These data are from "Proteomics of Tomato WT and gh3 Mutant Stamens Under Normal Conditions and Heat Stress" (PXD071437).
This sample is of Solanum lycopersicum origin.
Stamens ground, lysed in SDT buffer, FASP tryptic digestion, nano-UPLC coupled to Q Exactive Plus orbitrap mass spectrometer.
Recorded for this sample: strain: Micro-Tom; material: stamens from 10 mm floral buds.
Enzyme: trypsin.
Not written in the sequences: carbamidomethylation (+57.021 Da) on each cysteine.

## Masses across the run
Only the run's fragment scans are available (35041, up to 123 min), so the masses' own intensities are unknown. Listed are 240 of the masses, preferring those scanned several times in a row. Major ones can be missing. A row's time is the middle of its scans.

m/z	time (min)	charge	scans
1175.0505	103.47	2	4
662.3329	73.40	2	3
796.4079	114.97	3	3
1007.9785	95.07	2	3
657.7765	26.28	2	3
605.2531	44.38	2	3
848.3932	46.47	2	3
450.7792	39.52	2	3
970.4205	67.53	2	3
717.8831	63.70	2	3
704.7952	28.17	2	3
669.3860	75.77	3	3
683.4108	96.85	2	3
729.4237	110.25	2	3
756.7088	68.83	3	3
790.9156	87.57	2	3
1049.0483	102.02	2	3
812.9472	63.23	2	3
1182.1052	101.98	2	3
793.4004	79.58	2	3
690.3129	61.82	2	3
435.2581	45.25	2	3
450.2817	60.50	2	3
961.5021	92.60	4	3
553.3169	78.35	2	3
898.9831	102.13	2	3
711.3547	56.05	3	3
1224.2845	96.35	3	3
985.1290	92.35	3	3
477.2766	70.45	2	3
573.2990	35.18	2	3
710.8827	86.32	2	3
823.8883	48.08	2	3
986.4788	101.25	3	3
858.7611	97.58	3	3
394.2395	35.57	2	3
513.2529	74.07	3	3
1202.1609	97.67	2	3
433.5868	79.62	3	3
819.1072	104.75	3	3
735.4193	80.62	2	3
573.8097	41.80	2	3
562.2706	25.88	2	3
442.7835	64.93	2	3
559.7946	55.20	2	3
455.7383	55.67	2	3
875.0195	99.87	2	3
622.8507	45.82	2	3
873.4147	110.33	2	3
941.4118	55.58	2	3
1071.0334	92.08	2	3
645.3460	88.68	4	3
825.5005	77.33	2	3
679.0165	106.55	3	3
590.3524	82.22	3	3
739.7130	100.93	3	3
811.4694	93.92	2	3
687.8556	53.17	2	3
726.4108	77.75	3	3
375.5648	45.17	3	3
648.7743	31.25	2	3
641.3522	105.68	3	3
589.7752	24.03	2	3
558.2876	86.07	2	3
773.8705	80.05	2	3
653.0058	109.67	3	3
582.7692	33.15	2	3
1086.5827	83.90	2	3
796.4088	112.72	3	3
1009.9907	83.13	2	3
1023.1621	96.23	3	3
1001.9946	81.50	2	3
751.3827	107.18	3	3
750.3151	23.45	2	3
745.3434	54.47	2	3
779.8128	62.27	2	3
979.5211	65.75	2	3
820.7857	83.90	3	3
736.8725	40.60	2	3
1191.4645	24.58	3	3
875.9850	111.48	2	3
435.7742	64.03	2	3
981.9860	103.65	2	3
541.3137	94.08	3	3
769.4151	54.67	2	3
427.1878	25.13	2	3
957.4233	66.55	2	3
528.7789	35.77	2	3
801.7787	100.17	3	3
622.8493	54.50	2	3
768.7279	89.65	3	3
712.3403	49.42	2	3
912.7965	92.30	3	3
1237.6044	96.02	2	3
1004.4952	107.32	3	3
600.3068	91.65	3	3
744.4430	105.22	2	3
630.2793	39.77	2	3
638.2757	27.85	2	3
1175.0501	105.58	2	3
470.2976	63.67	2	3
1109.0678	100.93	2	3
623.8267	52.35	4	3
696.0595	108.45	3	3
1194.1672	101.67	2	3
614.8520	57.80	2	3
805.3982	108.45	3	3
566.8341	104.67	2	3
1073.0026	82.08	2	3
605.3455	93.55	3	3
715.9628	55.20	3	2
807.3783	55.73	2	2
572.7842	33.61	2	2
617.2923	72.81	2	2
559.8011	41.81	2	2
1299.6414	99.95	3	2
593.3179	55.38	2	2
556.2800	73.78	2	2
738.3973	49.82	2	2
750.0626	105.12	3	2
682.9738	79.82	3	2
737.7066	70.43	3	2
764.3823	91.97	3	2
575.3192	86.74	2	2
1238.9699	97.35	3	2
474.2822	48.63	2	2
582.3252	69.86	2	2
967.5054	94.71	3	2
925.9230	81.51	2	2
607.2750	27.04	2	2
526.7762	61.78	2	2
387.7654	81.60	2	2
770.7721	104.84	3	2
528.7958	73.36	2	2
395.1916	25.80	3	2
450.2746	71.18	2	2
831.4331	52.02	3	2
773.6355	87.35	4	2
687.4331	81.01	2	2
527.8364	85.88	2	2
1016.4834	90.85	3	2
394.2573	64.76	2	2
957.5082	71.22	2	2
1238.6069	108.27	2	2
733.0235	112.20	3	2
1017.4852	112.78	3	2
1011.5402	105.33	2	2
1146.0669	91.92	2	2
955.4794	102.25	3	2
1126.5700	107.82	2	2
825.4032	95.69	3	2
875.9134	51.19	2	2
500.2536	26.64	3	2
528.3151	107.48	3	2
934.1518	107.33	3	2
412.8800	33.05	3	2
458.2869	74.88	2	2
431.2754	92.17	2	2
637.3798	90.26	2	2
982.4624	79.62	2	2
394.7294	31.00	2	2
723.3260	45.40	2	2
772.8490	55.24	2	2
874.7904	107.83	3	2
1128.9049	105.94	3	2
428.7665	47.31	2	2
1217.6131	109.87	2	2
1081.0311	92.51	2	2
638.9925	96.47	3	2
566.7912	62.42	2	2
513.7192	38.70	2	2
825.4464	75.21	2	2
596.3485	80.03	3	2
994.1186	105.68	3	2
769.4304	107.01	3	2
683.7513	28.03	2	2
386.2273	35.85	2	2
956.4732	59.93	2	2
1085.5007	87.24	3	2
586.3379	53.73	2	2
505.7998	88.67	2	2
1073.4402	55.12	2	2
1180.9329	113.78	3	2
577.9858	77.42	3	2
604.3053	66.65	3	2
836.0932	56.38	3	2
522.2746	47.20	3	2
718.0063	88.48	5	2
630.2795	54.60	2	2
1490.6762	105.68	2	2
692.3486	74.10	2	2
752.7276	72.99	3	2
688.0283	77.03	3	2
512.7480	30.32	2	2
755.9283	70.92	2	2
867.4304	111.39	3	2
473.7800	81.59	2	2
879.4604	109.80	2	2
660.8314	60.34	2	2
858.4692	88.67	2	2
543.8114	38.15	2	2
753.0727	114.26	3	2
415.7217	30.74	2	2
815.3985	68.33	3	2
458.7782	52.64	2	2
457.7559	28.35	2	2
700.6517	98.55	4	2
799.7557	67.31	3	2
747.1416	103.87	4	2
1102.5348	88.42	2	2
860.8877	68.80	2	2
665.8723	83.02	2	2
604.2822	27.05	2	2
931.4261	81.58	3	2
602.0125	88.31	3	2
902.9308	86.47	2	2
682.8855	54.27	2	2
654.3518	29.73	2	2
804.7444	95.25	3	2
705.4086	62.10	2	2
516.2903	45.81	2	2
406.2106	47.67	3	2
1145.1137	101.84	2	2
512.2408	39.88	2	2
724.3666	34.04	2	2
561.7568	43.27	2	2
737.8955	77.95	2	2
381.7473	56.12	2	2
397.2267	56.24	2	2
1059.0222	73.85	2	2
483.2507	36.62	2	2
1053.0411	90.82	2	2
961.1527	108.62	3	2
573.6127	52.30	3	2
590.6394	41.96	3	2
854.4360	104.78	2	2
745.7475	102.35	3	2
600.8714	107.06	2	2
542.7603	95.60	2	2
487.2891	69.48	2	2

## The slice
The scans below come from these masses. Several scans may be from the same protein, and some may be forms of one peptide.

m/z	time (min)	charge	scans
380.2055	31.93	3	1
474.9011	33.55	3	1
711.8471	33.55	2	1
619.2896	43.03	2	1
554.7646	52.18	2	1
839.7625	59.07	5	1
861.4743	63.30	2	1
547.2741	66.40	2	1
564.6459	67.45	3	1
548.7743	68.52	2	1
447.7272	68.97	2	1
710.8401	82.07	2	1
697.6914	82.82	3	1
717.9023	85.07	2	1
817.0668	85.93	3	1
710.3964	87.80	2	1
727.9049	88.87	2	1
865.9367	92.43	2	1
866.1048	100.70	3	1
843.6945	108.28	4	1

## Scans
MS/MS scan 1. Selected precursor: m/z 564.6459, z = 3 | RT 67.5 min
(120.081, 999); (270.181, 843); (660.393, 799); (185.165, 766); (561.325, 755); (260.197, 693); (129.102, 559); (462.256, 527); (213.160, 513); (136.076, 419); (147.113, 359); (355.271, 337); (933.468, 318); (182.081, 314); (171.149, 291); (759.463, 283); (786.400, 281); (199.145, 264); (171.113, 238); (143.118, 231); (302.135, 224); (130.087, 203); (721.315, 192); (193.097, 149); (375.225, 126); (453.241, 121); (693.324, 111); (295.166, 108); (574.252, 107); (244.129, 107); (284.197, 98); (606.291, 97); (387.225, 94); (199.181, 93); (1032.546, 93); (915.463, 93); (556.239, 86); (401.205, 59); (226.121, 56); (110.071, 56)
Suggested sequence: VLDKDGTGFVVVSDLK
How sure: 99%
What each peak is: 120.081 [imm F], 129.102 [y1-H2O], 130.087 [y1-NH3], 147.113 [y1], 171.149 [internal VV-CO], 185.165 [a2], 199.145 [internal VV], 213.160 [b2], 244.129 [internal DK], 260.197 [y2], 302.135 [internal VSD], 375.225 [y3], 401.205 [internal VVSD], 462.256 [y4], 561.325 [y5], 660.393 [y6], 759.463 [y7], 786.400 [b8], 915.463 [b9-H2O], 933.468 [b9], 1032.546 [b10]

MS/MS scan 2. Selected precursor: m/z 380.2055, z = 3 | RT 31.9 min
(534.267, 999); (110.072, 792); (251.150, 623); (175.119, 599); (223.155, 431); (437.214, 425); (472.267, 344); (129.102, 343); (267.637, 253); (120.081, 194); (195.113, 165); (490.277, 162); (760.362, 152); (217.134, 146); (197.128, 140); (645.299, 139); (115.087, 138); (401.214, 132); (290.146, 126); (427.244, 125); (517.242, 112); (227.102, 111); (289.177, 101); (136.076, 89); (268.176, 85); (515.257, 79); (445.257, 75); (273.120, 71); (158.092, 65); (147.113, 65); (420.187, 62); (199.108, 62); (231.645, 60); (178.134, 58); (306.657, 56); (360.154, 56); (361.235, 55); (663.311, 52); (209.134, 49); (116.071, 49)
Suggested sequence: HLKPEPFDR
How sure: 99%
What each peak is: 110.072 [imm H], 120.081 [imm F], 158.092 [y1-NH3], 175.119 [y1], 199.108 [internal PE-CO], 223.155 [a2], 227.102 [internal PE], 251.150 [b2], 267.637 [y4^2], 273.120 [y2-NH3], 290.146 [y2], 360.154 [internal PFD], 361.235 [b3-H2O], 420.187 [y3-NH3], 437.214 [y3], 517.242 [y4-NH3], 534.267 [y4], 645.299 [y5-H2O], 663.311 [y5], 760.362 [y6]

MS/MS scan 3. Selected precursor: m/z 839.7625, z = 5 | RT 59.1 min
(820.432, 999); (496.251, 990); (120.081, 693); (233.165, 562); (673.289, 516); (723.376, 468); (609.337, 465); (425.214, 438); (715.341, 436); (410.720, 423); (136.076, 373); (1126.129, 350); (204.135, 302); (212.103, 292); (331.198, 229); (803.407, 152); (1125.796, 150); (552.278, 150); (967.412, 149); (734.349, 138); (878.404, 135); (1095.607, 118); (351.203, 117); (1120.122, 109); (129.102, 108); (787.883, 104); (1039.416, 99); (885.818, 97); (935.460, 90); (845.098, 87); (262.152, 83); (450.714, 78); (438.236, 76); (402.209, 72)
Suggested sequence: no reliable match

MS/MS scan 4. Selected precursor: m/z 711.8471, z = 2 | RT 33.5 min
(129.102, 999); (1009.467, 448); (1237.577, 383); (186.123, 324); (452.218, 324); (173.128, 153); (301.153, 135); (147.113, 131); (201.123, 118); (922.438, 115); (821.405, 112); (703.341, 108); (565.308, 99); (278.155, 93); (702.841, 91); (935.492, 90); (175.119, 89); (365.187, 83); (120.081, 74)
Suggested sequence: GKDLSNDQISSMK
How sure: 99%
What each peak is: 129.102 [y1-H2O], 147.113 [y1], 173.128 [internal LS-CO], 186.123 [b2], 201.123 [internal LS], 278.155 [y2], 301.153 [b3], 365.187 [y3], 452.218 [y4], 565.308 [y5], 702.841 [prec-H2O^2], 703.341 [prec-NH3^2], 922.438 [y8], 1009.467 [y9], 1237.577 [y11]

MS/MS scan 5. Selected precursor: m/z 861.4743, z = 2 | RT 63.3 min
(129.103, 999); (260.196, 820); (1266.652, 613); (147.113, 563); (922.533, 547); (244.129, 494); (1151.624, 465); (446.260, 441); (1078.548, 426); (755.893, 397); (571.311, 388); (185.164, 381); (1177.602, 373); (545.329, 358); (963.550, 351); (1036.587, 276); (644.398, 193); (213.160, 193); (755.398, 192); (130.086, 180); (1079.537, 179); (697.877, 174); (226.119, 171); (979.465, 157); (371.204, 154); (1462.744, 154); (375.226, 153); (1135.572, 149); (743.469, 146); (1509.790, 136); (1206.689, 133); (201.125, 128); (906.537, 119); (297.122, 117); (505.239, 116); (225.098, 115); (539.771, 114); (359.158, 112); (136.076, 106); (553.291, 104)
Suggested sequence: VLDKDSTGYVVVADLK
How sure: 90%
What each peak is: 129.103 [y1-H2O], 130.086 [y1-NH3], 136.076 [imm Y], 147.113 [y1], 185.164 [a2], 213.160 [b2], 244.129 [internal DK], 260.196 [y2], 359.158 [internal DKD], 375.226 [y3], 446.260 [y4], 539.771 [b10^2], 545.329 [y5], 553.291 [b5-H2O], 571.311 [b5], 644.398 [y6], 697.877 [y13^2], 743.469 [y7], 755.398 [y14^2], 906.537 [y8], 963.550 [y9], 979.465 [b9], 1078.548 [b10], 1151.624 [y11], 1177.602 [b11], 1266.652 [y12], 1462.744 [b14], 1509.790 [y14]

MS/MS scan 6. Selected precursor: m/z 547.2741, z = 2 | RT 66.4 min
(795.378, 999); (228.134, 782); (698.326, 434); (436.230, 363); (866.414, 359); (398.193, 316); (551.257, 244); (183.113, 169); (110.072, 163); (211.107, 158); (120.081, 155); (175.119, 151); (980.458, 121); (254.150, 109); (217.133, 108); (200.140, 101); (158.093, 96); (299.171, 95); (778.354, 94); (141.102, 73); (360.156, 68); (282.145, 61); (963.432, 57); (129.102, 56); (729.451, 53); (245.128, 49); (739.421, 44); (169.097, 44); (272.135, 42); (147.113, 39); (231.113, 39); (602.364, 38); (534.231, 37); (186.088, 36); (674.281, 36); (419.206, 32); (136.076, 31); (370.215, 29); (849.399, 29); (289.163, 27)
Suggested sequence: LNAPFDFNR
How sure: 99%
What each peak is: 120.081 [imm F], 141.102 [internal AP-CO], 158.093 [y1-NH3], 169.097 [internal AP], 175.119 [y1], 186.088 [internal NA], 200.140 [a2], 211.107 [b2-NH3], 217.133 [internal PF-CO], 228.134 [b2], 245.128 [internal PF], 272.135 [y2-NH3], 282.145 [b3-NH3], 289.163 [y2], 299.171 [b3], 360.156 [internal PFD], 398.193 [y6^2], 419.206 [y3-NH3], 436.230 [y3], 534.231 [y4-NH3], 551.257 [y4], 698.326 [y5], 778.354 [y6-NH3], 795.378 [y6], 866.414 [y7], 963.432 [y8-NH3], 980.458 [y8]

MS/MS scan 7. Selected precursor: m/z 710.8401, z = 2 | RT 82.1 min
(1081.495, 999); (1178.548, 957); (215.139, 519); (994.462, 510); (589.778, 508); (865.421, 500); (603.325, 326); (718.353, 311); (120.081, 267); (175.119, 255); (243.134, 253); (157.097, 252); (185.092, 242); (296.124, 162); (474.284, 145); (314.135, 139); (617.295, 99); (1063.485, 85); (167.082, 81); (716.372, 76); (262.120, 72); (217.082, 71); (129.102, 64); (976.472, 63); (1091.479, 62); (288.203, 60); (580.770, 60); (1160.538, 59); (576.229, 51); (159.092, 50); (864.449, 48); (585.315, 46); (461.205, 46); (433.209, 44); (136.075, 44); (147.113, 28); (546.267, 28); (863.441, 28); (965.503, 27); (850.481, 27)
Suggested sequence: LEPSEFDEWIR
How sure: 99%
What each peak is: 120.081 [imm F], 157.097 [internal PS-CO], 159.092 [imm W], 167.082 [internal PS-H2O], 175.119 [y1], 185.092 [internal PS], 215.139 [a2], 217.082 [internal SE], 243.134 [b2], 288.203 [y2], 296.124 [internal EPS-H2O], 314.135 [internal EPS], 433.209 [y6^2], 461.205 [internal PSEF], 474.284 [y3], 576.229 [internal PSEFD], 580.770 [y9-H2O^2], 585.315 [y4-H2O], 589.778 [y9^2], 603.325 [y4], 718.353 [y5], 865.421 [y6], 994.462 [y7], 1063.485 [y8-H2O], 1081.495 [y8], 1160.538 [y9-H2O], 1178.548 [y9]

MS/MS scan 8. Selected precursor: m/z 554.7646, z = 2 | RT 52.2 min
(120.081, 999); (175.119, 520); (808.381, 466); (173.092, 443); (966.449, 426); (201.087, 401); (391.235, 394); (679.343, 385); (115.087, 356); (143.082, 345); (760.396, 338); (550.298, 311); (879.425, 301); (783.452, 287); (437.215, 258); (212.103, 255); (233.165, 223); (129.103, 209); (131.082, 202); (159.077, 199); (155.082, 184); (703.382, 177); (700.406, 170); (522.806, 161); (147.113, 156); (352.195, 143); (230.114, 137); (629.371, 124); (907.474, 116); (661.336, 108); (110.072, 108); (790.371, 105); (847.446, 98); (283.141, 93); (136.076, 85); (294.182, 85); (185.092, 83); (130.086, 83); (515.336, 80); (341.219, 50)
Suggested sequence: AASAEEIFDR
How sure: 99%
What each peak is: 115.087 [a2], 120.081 [imm F], 131.082 [internal AS-CO], 143.082 [b2], 159.077 [internal AS], 173.092 [internal AE-CO], 175.119 [y1], 201.087 [internal AE], 212.103 [b3-H2O], 230.114 [b3], 283.141 [b4-H2O], 437.215 [y3], 550.298 [y4], 661.336 [y5-H2O], 679.343 [y5], 790.371 [y6-H2O], 808.381 [y6], 879.425 [y7], 966.449 [y8]

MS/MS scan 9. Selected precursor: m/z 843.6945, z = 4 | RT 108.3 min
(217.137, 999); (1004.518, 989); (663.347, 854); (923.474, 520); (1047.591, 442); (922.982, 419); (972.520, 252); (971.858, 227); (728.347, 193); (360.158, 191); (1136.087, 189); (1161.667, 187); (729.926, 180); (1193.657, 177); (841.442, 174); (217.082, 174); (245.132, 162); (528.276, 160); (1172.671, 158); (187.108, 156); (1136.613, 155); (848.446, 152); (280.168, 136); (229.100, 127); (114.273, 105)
Suggested sequence: MLDTPGPYLLDVIVPHQEHVLPMIPSGGAFK
How sure: 60%
What each peak is: 217.082 [internal DT], 217.137 [a2], 229.100 [internal PM], 245.132 [b2], 360.158 [b3], 663.347 [y7], 728.347 [internal PHQEHV], 922.982 [y17^2], 972.520 [y18^2], 1004.518 [y10], 1136.087 [y21^2]

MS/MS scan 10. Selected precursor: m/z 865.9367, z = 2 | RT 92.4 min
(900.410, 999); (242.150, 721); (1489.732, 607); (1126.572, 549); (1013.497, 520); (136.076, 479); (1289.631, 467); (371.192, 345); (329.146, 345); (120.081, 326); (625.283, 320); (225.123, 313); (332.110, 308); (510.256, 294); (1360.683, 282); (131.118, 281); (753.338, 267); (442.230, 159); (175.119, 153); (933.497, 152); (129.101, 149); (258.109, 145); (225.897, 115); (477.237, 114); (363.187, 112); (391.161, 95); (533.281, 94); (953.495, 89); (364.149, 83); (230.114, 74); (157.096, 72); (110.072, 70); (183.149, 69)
Suggested sequence: IQEAYLIFQDFSEK
How sure: 99%
What each peak is: 120.081 [imm F], 129.101 [y1-H2O], 136.076 [imm Y], 225.123 [b2-NH3], 230.114 [internal QE-CO], 242.150 [b2], 258.109 [internal QE], 329.146 [internal QEA], 363.187 [y3], 364.149 [internal EAY], 371.192 [b3], 391.161 [internal FQD], 442.230 [b4], 477.237 [internal EAYL], 510.256 [y4], 625.283 [y5], 753.338 [y6], 900.410 [y7], 1013.497 [y8], 1126.572 [y9], 1289.631 [y10], 1360.683 [y11], 1489.732 [y12]

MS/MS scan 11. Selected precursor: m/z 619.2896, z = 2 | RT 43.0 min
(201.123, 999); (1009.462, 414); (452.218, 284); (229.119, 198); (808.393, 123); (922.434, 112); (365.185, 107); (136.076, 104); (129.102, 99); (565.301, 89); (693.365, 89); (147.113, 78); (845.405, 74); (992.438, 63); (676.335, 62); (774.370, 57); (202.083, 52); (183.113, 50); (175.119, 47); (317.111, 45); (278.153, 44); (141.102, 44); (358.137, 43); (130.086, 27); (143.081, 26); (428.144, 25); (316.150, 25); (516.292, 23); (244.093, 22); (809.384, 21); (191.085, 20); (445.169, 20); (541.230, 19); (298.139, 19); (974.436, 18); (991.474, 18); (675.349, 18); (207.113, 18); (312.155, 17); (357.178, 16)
Against scan 4, this peptide measures about 185.12 Da lighter. Shared peaks include scan 4's y1, y2, y3, y4, y5, y8 and y9.
Suggested sequence: DLSNDQISSMK
How sure: 99%
What each peak is: 129.102 [y1-H2O], 130.086 [y1-NH3], 147.113 [y1], 201.123 [a2], 202.083 [internal SN], 229.119 [b2], 244.093 [internal DQ], 278.153 [y2], 298.139 [b3-H2O], 316.150 [b3], 317.111 [internal SND], 357.178 [internal DQI], 358.137 [internal NDQ], 365.185 [y3], 445.169 [internal SNDQ], 452.218 [y4], 565.301 [y5], 675.349 [y6-H2O], 676.335 [y6-NH3], 693.365 [y6], 808.393 [y7], 922.434 [y8], 992.438 [y9-NH3], 1009.462 [y9]

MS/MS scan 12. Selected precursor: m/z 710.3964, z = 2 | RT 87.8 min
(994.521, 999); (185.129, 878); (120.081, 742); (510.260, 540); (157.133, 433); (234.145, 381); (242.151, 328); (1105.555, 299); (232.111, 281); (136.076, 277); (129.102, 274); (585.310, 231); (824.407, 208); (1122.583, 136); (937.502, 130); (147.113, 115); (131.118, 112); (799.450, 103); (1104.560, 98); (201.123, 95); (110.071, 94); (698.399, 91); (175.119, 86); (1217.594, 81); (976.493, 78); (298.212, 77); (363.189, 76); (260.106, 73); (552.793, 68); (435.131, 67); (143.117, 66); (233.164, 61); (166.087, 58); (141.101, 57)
Suggested sequence: LALQGLNSIFESK
How sure: 99%
What each peak is: 120.081 [imm F], 129.102 [y1-H2O], 147.113 [y1], 157.133 [a2], 185.129 [b2], 201.123 [internal SI], 234.145 [y2], 242.151 [internal LQ], 298.212 [b3], 363.189 [y3], 510.260 [y4], 552.793 [y10-H2O^2], 824.407 [y7], 937.502 [y8], 994.521 [y9], 1104.560 [y10-H2O], 1105.555 [y10-NH3], 1122.583 [y10]

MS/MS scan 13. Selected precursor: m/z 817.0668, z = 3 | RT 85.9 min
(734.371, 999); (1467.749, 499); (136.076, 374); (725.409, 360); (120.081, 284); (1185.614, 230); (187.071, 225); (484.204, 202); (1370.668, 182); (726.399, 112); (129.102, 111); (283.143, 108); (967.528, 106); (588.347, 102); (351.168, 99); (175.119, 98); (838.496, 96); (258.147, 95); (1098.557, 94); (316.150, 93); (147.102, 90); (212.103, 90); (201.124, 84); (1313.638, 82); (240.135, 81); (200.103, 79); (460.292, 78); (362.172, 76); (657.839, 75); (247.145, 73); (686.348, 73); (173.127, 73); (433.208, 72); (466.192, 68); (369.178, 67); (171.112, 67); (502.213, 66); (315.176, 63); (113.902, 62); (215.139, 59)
Suggested sequence: EGVTDVFAYPGGASMEIHQALTR
How sure: 99%
What each peak is: 120.081 [imm F], 136.076 [imm Y], 173.127 [internal VT-CO], 175.119 [y1], 187.071 [b2], 200.103 [internal QA], 201.124 [internal VT], 212.103 [internal PGG], 215.139 [internal LT], 247.145 [internal VF], 258.147 [a3], 316.150 [internal VTD], 362.172 [internal DVF], 369.178 [b4-H2O], 433.208 [internal DVFA], 460.292 [y4], 484.204 [b5-H2O], 502.213 [b5], 588.347 [y5], 725.409 [y6], 734.371 [y14^2], 838.496 [y7], 967.528 [y8], 1098.557 [y9], 1185.614 [y10], 1313.638 [y12], 1370.668 [y13], 1467.749 [y14]

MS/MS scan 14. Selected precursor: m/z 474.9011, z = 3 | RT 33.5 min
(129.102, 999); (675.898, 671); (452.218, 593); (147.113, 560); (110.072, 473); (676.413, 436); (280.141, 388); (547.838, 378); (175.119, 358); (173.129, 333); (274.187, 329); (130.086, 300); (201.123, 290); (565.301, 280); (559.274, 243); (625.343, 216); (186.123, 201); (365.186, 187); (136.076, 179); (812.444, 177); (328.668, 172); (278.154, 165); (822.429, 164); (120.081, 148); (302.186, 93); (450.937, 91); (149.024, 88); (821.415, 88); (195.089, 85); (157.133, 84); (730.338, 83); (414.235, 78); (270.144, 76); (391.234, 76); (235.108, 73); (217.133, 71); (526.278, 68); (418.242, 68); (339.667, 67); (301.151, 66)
Same neutral mass as scan 4, at another charge and at about the same time. Recurring here: scan 4's b2, b3, y1, y2, y3, y4 and y5.
Suggested sequence: GKDLSNDQISSMK
How sure: 99%
What each peak is: 129.102 [y1-H2O], 130.086 [y1-NH3], 147.113 [y1], 186.123 [b2], 278.154 [y2], 301.151 [b3], 365.186 [y3], 414.235 [b4], 452.218 [y4], 565.301 [y5], 730.338 [b7]

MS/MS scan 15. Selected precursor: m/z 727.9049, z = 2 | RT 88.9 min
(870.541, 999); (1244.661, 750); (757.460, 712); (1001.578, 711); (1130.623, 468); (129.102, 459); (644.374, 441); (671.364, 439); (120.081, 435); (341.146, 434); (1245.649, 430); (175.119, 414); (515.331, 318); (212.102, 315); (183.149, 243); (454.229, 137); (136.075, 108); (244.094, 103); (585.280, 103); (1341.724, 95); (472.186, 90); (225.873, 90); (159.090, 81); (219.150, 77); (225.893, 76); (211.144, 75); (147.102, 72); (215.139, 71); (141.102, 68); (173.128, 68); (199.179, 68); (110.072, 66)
Suggested sequence: LPNEMLLEQIVR
How sure: 99%
What each peak is: 175.119 [y1], 183.149 [a2], 211.144 [b2], 212.102 [internal PN], 244.094 [internal NE], 341.146 [internal PNE], 454.229 [b4], 472.186 [internal PNEM], 515.331 [y4], 644.374 [y5], 671.364 [y11^2], 757.460 [y6], 870.541 [y7], 1001.578 [y8], 1130.623 [y9], 1244.661 [y10], 1341.724 [y11]

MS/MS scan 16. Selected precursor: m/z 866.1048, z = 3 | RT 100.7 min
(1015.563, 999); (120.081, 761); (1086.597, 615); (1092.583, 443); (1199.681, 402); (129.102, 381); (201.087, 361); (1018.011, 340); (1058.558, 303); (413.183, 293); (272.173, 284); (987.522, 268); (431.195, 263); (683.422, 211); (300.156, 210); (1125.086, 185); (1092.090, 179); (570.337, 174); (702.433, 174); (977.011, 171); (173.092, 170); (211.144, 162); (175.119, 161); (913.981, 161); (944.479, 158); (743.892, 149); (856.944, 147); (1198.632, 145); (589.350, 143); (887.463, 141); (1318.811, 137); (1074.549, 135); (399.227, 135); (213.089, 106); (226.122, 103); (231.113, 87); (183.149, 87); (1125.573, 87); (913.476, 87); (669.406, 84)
Suggested sequence: EAFTLFDTDGDGKIAPSELGILMR
How sure: 90%
What each peak is: 120.081 [imm F], 173.092 [a2], 175.119 [y1], 201.087 [b2], 300.156 [internal ELG], 431.195 [b4-H2O], 589.350 [y5], 702.433 [y6], 944.479 [y18^2], 1015.563 [y9], 1018.011 [y19^2], 1074.549 [y20^2], 1086.597 [y10], 1125.086 [y21^2], 1199.681 [y11]

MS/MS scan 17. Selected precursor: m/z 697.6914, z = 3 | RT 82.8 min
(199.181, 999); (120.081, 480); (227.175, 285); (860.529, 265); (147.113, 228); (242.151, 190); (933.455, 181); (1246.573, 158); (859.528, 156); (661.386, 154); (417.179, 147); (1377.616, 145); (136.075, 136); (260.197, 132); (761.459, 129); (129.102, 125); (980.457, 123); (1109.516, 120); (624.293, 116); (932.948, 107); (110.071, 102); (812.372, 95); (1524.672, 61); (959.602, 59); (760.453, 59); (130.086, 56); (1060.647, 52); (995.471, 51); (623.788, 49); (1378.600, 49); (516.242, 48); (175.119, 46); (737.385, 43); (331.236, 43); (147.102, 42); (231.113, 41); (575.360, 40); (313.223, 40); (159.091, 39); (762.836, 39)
Suggested sequence: LIAGIVFMHEQDYNEALK
How sure: 99%
What each peak is: 110.071 [imm H], 120.081 [imm F], 129.102 [y1-H2O], 130.086 [y1-NH3], 136.075 [imm Y], 147.113 [y1], 199.181 [a2], 227.175 [b2], 242.151 [internal IAG], 260.197 [y2], 313.223 [y3-H2O], 331.236 [y3], 623.788 [y10^2], 737.385 [y6], 762.836 [y12^2], 812.372 [y13^2], 932.948 [y16^2], 933.455 [y16^2 M+1], 980.457 [y8], 1109.516 [y9], 1246.573 [y10], 1377.616 [y11], 1524.672 [y12]

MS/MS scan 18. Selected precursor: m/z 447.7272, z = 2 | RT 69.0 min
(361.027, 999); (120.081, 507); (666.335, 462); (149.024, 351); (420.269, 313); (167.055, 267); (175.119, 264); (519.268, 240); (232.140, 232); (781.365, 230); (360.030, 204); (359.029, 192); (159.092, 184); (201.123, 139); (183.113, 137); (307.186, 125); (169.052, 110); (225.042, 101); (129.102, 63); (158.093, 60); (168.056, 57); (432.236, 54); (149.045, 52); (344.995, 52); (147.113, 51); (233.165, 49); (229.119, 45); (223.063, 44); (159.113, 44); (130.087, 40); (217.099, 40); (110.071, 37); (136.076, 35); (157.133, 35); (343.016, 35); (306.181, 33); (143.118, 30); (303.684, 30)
Suggested sequence: LDFSAWR
How sure: 99%
What each peak is: 120.081 [imm F], 158.093 [y1-NH3], 159.092 [imm W], 175.119 [y1], 201.123 [a2], 229.119 [b2], 432.236 [y3], 519.268 [y4], 666.335 [y5], 781.365 [y6]

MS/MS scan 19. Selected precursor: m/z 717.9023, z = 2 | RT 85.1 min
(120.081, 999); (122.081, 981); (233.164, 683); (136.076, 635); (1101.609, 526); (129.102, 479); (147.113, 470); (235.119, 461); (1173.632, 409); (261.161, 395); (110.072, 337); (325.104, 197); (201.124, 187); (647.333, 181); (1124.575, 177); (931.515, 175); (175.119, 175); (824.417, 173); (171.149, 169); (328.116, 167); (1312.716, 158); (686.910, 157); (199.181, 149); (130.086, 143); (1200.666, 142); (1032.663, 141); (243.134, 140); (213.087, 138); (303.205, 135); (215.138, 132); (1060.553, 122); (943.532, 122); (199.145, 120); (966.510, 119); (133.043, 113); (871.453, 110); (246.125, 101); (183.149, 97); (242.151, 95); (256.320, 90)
Suggested sequence: unidentified

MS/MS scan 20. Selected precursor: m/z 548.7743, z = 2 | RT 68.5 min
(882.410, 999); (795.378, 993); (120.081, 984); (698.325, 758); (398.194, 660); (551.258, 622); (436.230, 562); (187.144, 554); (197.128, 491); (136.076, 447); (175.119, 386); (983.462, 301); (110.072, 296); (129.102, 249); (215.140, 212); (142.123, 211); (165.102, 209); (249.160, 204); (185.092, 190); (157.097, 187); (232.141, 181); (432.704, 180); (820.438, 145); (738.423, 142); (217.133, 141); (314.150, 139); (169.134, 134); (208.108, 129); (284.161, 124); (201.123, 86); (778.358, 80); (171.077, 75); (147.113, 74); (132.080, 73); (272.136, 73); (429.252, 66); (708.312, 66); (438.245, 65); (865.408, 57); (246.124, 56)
Suggested sequence: LTSPFDFNR
How sure: 99%
What each peak is: 120.081 [imm F], 157.097 [internal SP-CO], 175.119 [y1], 185.092 [internal SP], 187.144 [a2], 197.128 [b2-H2O], 215.140 [b2], 272.136 [y2-NH3], 284.161 [b3-H2O], 398.194 [y6^2], 432.704 [y7-H2O^2], 436.230 [y3], 551.258 [y4], 698.325 [y5], 778.358 [y6-NH3], 795.378 [y6], 882.410 [y7], 983.462 [y8]

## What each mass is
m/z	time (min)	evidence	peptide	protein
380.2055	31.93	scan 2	HLKPEPFDR	EF-hand domain-containing protein (A0A3Q7J100)
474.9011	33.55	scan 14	GKDLSNDQISSMK	EF-hand domain-containing protein (A0A3Q7J100)
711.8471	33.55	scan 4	GKDLSNDQISSMK	EF-hand domain-containing protein (A0A3Q7J100)
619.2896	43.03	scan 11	DLSNDQISSMK	EF-hand domain-containing protein (A0A3Q7J100)
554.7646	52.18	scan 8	AASAEEIFDR	Coatomer subunit epsilon (A0A3Q7EWM0)
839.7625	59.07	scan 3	unknown	-
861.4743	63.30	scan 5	VLDKDSTGYVVVADLK	a variant or close relative of EF-hand domain-containing protein (A0A3Q7J100)
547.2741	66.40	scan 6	LNAPFDFNR	a variant or close relative of EF-hand domain-containing protein (A0A3Q7J100)
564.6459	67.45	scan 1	VLDKDGTGFVVVSDLK	EF-hand domain-containing protein (A0A3Q7J100)
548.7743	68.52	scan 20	LTSPFDFNR	EF-hand domain-containing protein (A0A3Q7J100)
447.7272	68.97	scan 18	LDFSAWR	Acetolactate synthase (A0A3Q7FJD2)
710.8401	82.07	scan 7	LEPSEFDEWIR	EF-hand domain-containing protein (A0A3Q7J100)
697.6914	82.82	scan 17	LIAGIVFMHEQDYNEALK	Coatomer subunit epsilon (A0A3Q7EWM0)
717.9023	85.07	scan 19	unknown	-
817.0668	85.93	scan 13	EGVTDVFAYPGGASMEIHQALTR	Acetolactate synthase (A0A3Q7FJD2)
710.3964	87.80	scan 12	LALQGLNSIFESK	a variant or close relative of Acetolactate synthase (A0A3Q7FJD2)
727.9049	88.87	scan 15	LPNEMLLEQIVR	Acetolactate synthase (A0A3Q7FJD2)
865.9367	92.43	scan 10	IQEAYLIFQDFSEK	Coatomer subunit epsilon (A0A3Q7EWM0)
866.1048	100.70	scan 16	EAFTLFDTDGDGKIAPSELGILMR	a variant or close relative of EF-hand domain-containing protein (A0A3Q7J100)
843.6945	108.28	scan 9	MLDTPGPYLLDVIVPHQEHVLPMIPSGGAFK (uncertain)	Acetolactate synthase (A0A3Q7FJD2), if the peptide is right

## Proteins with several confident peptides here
- Scans 1, 2, 4, 5, 6, 7, 11, 14, 16 and 20: 9 peptides of EF-hand domain-containing protein (LOC101244743, A0A3Q7J100) or of its close relatives.
- Scans 8, 10 and 17: 3 peptides of Coatomer subunit epsilon (LOC101245110, A0A3Q7EWM0). These scans cover residues 111-128, 188-201 and 277-286 of its 292 residues.
- Scans 12, 13, 15 and 18: 4 peptides of Acetolactate synthase (LOC101247891, A0A3Q7FJD2) or of its close relatives. Scan 9 may belong here too.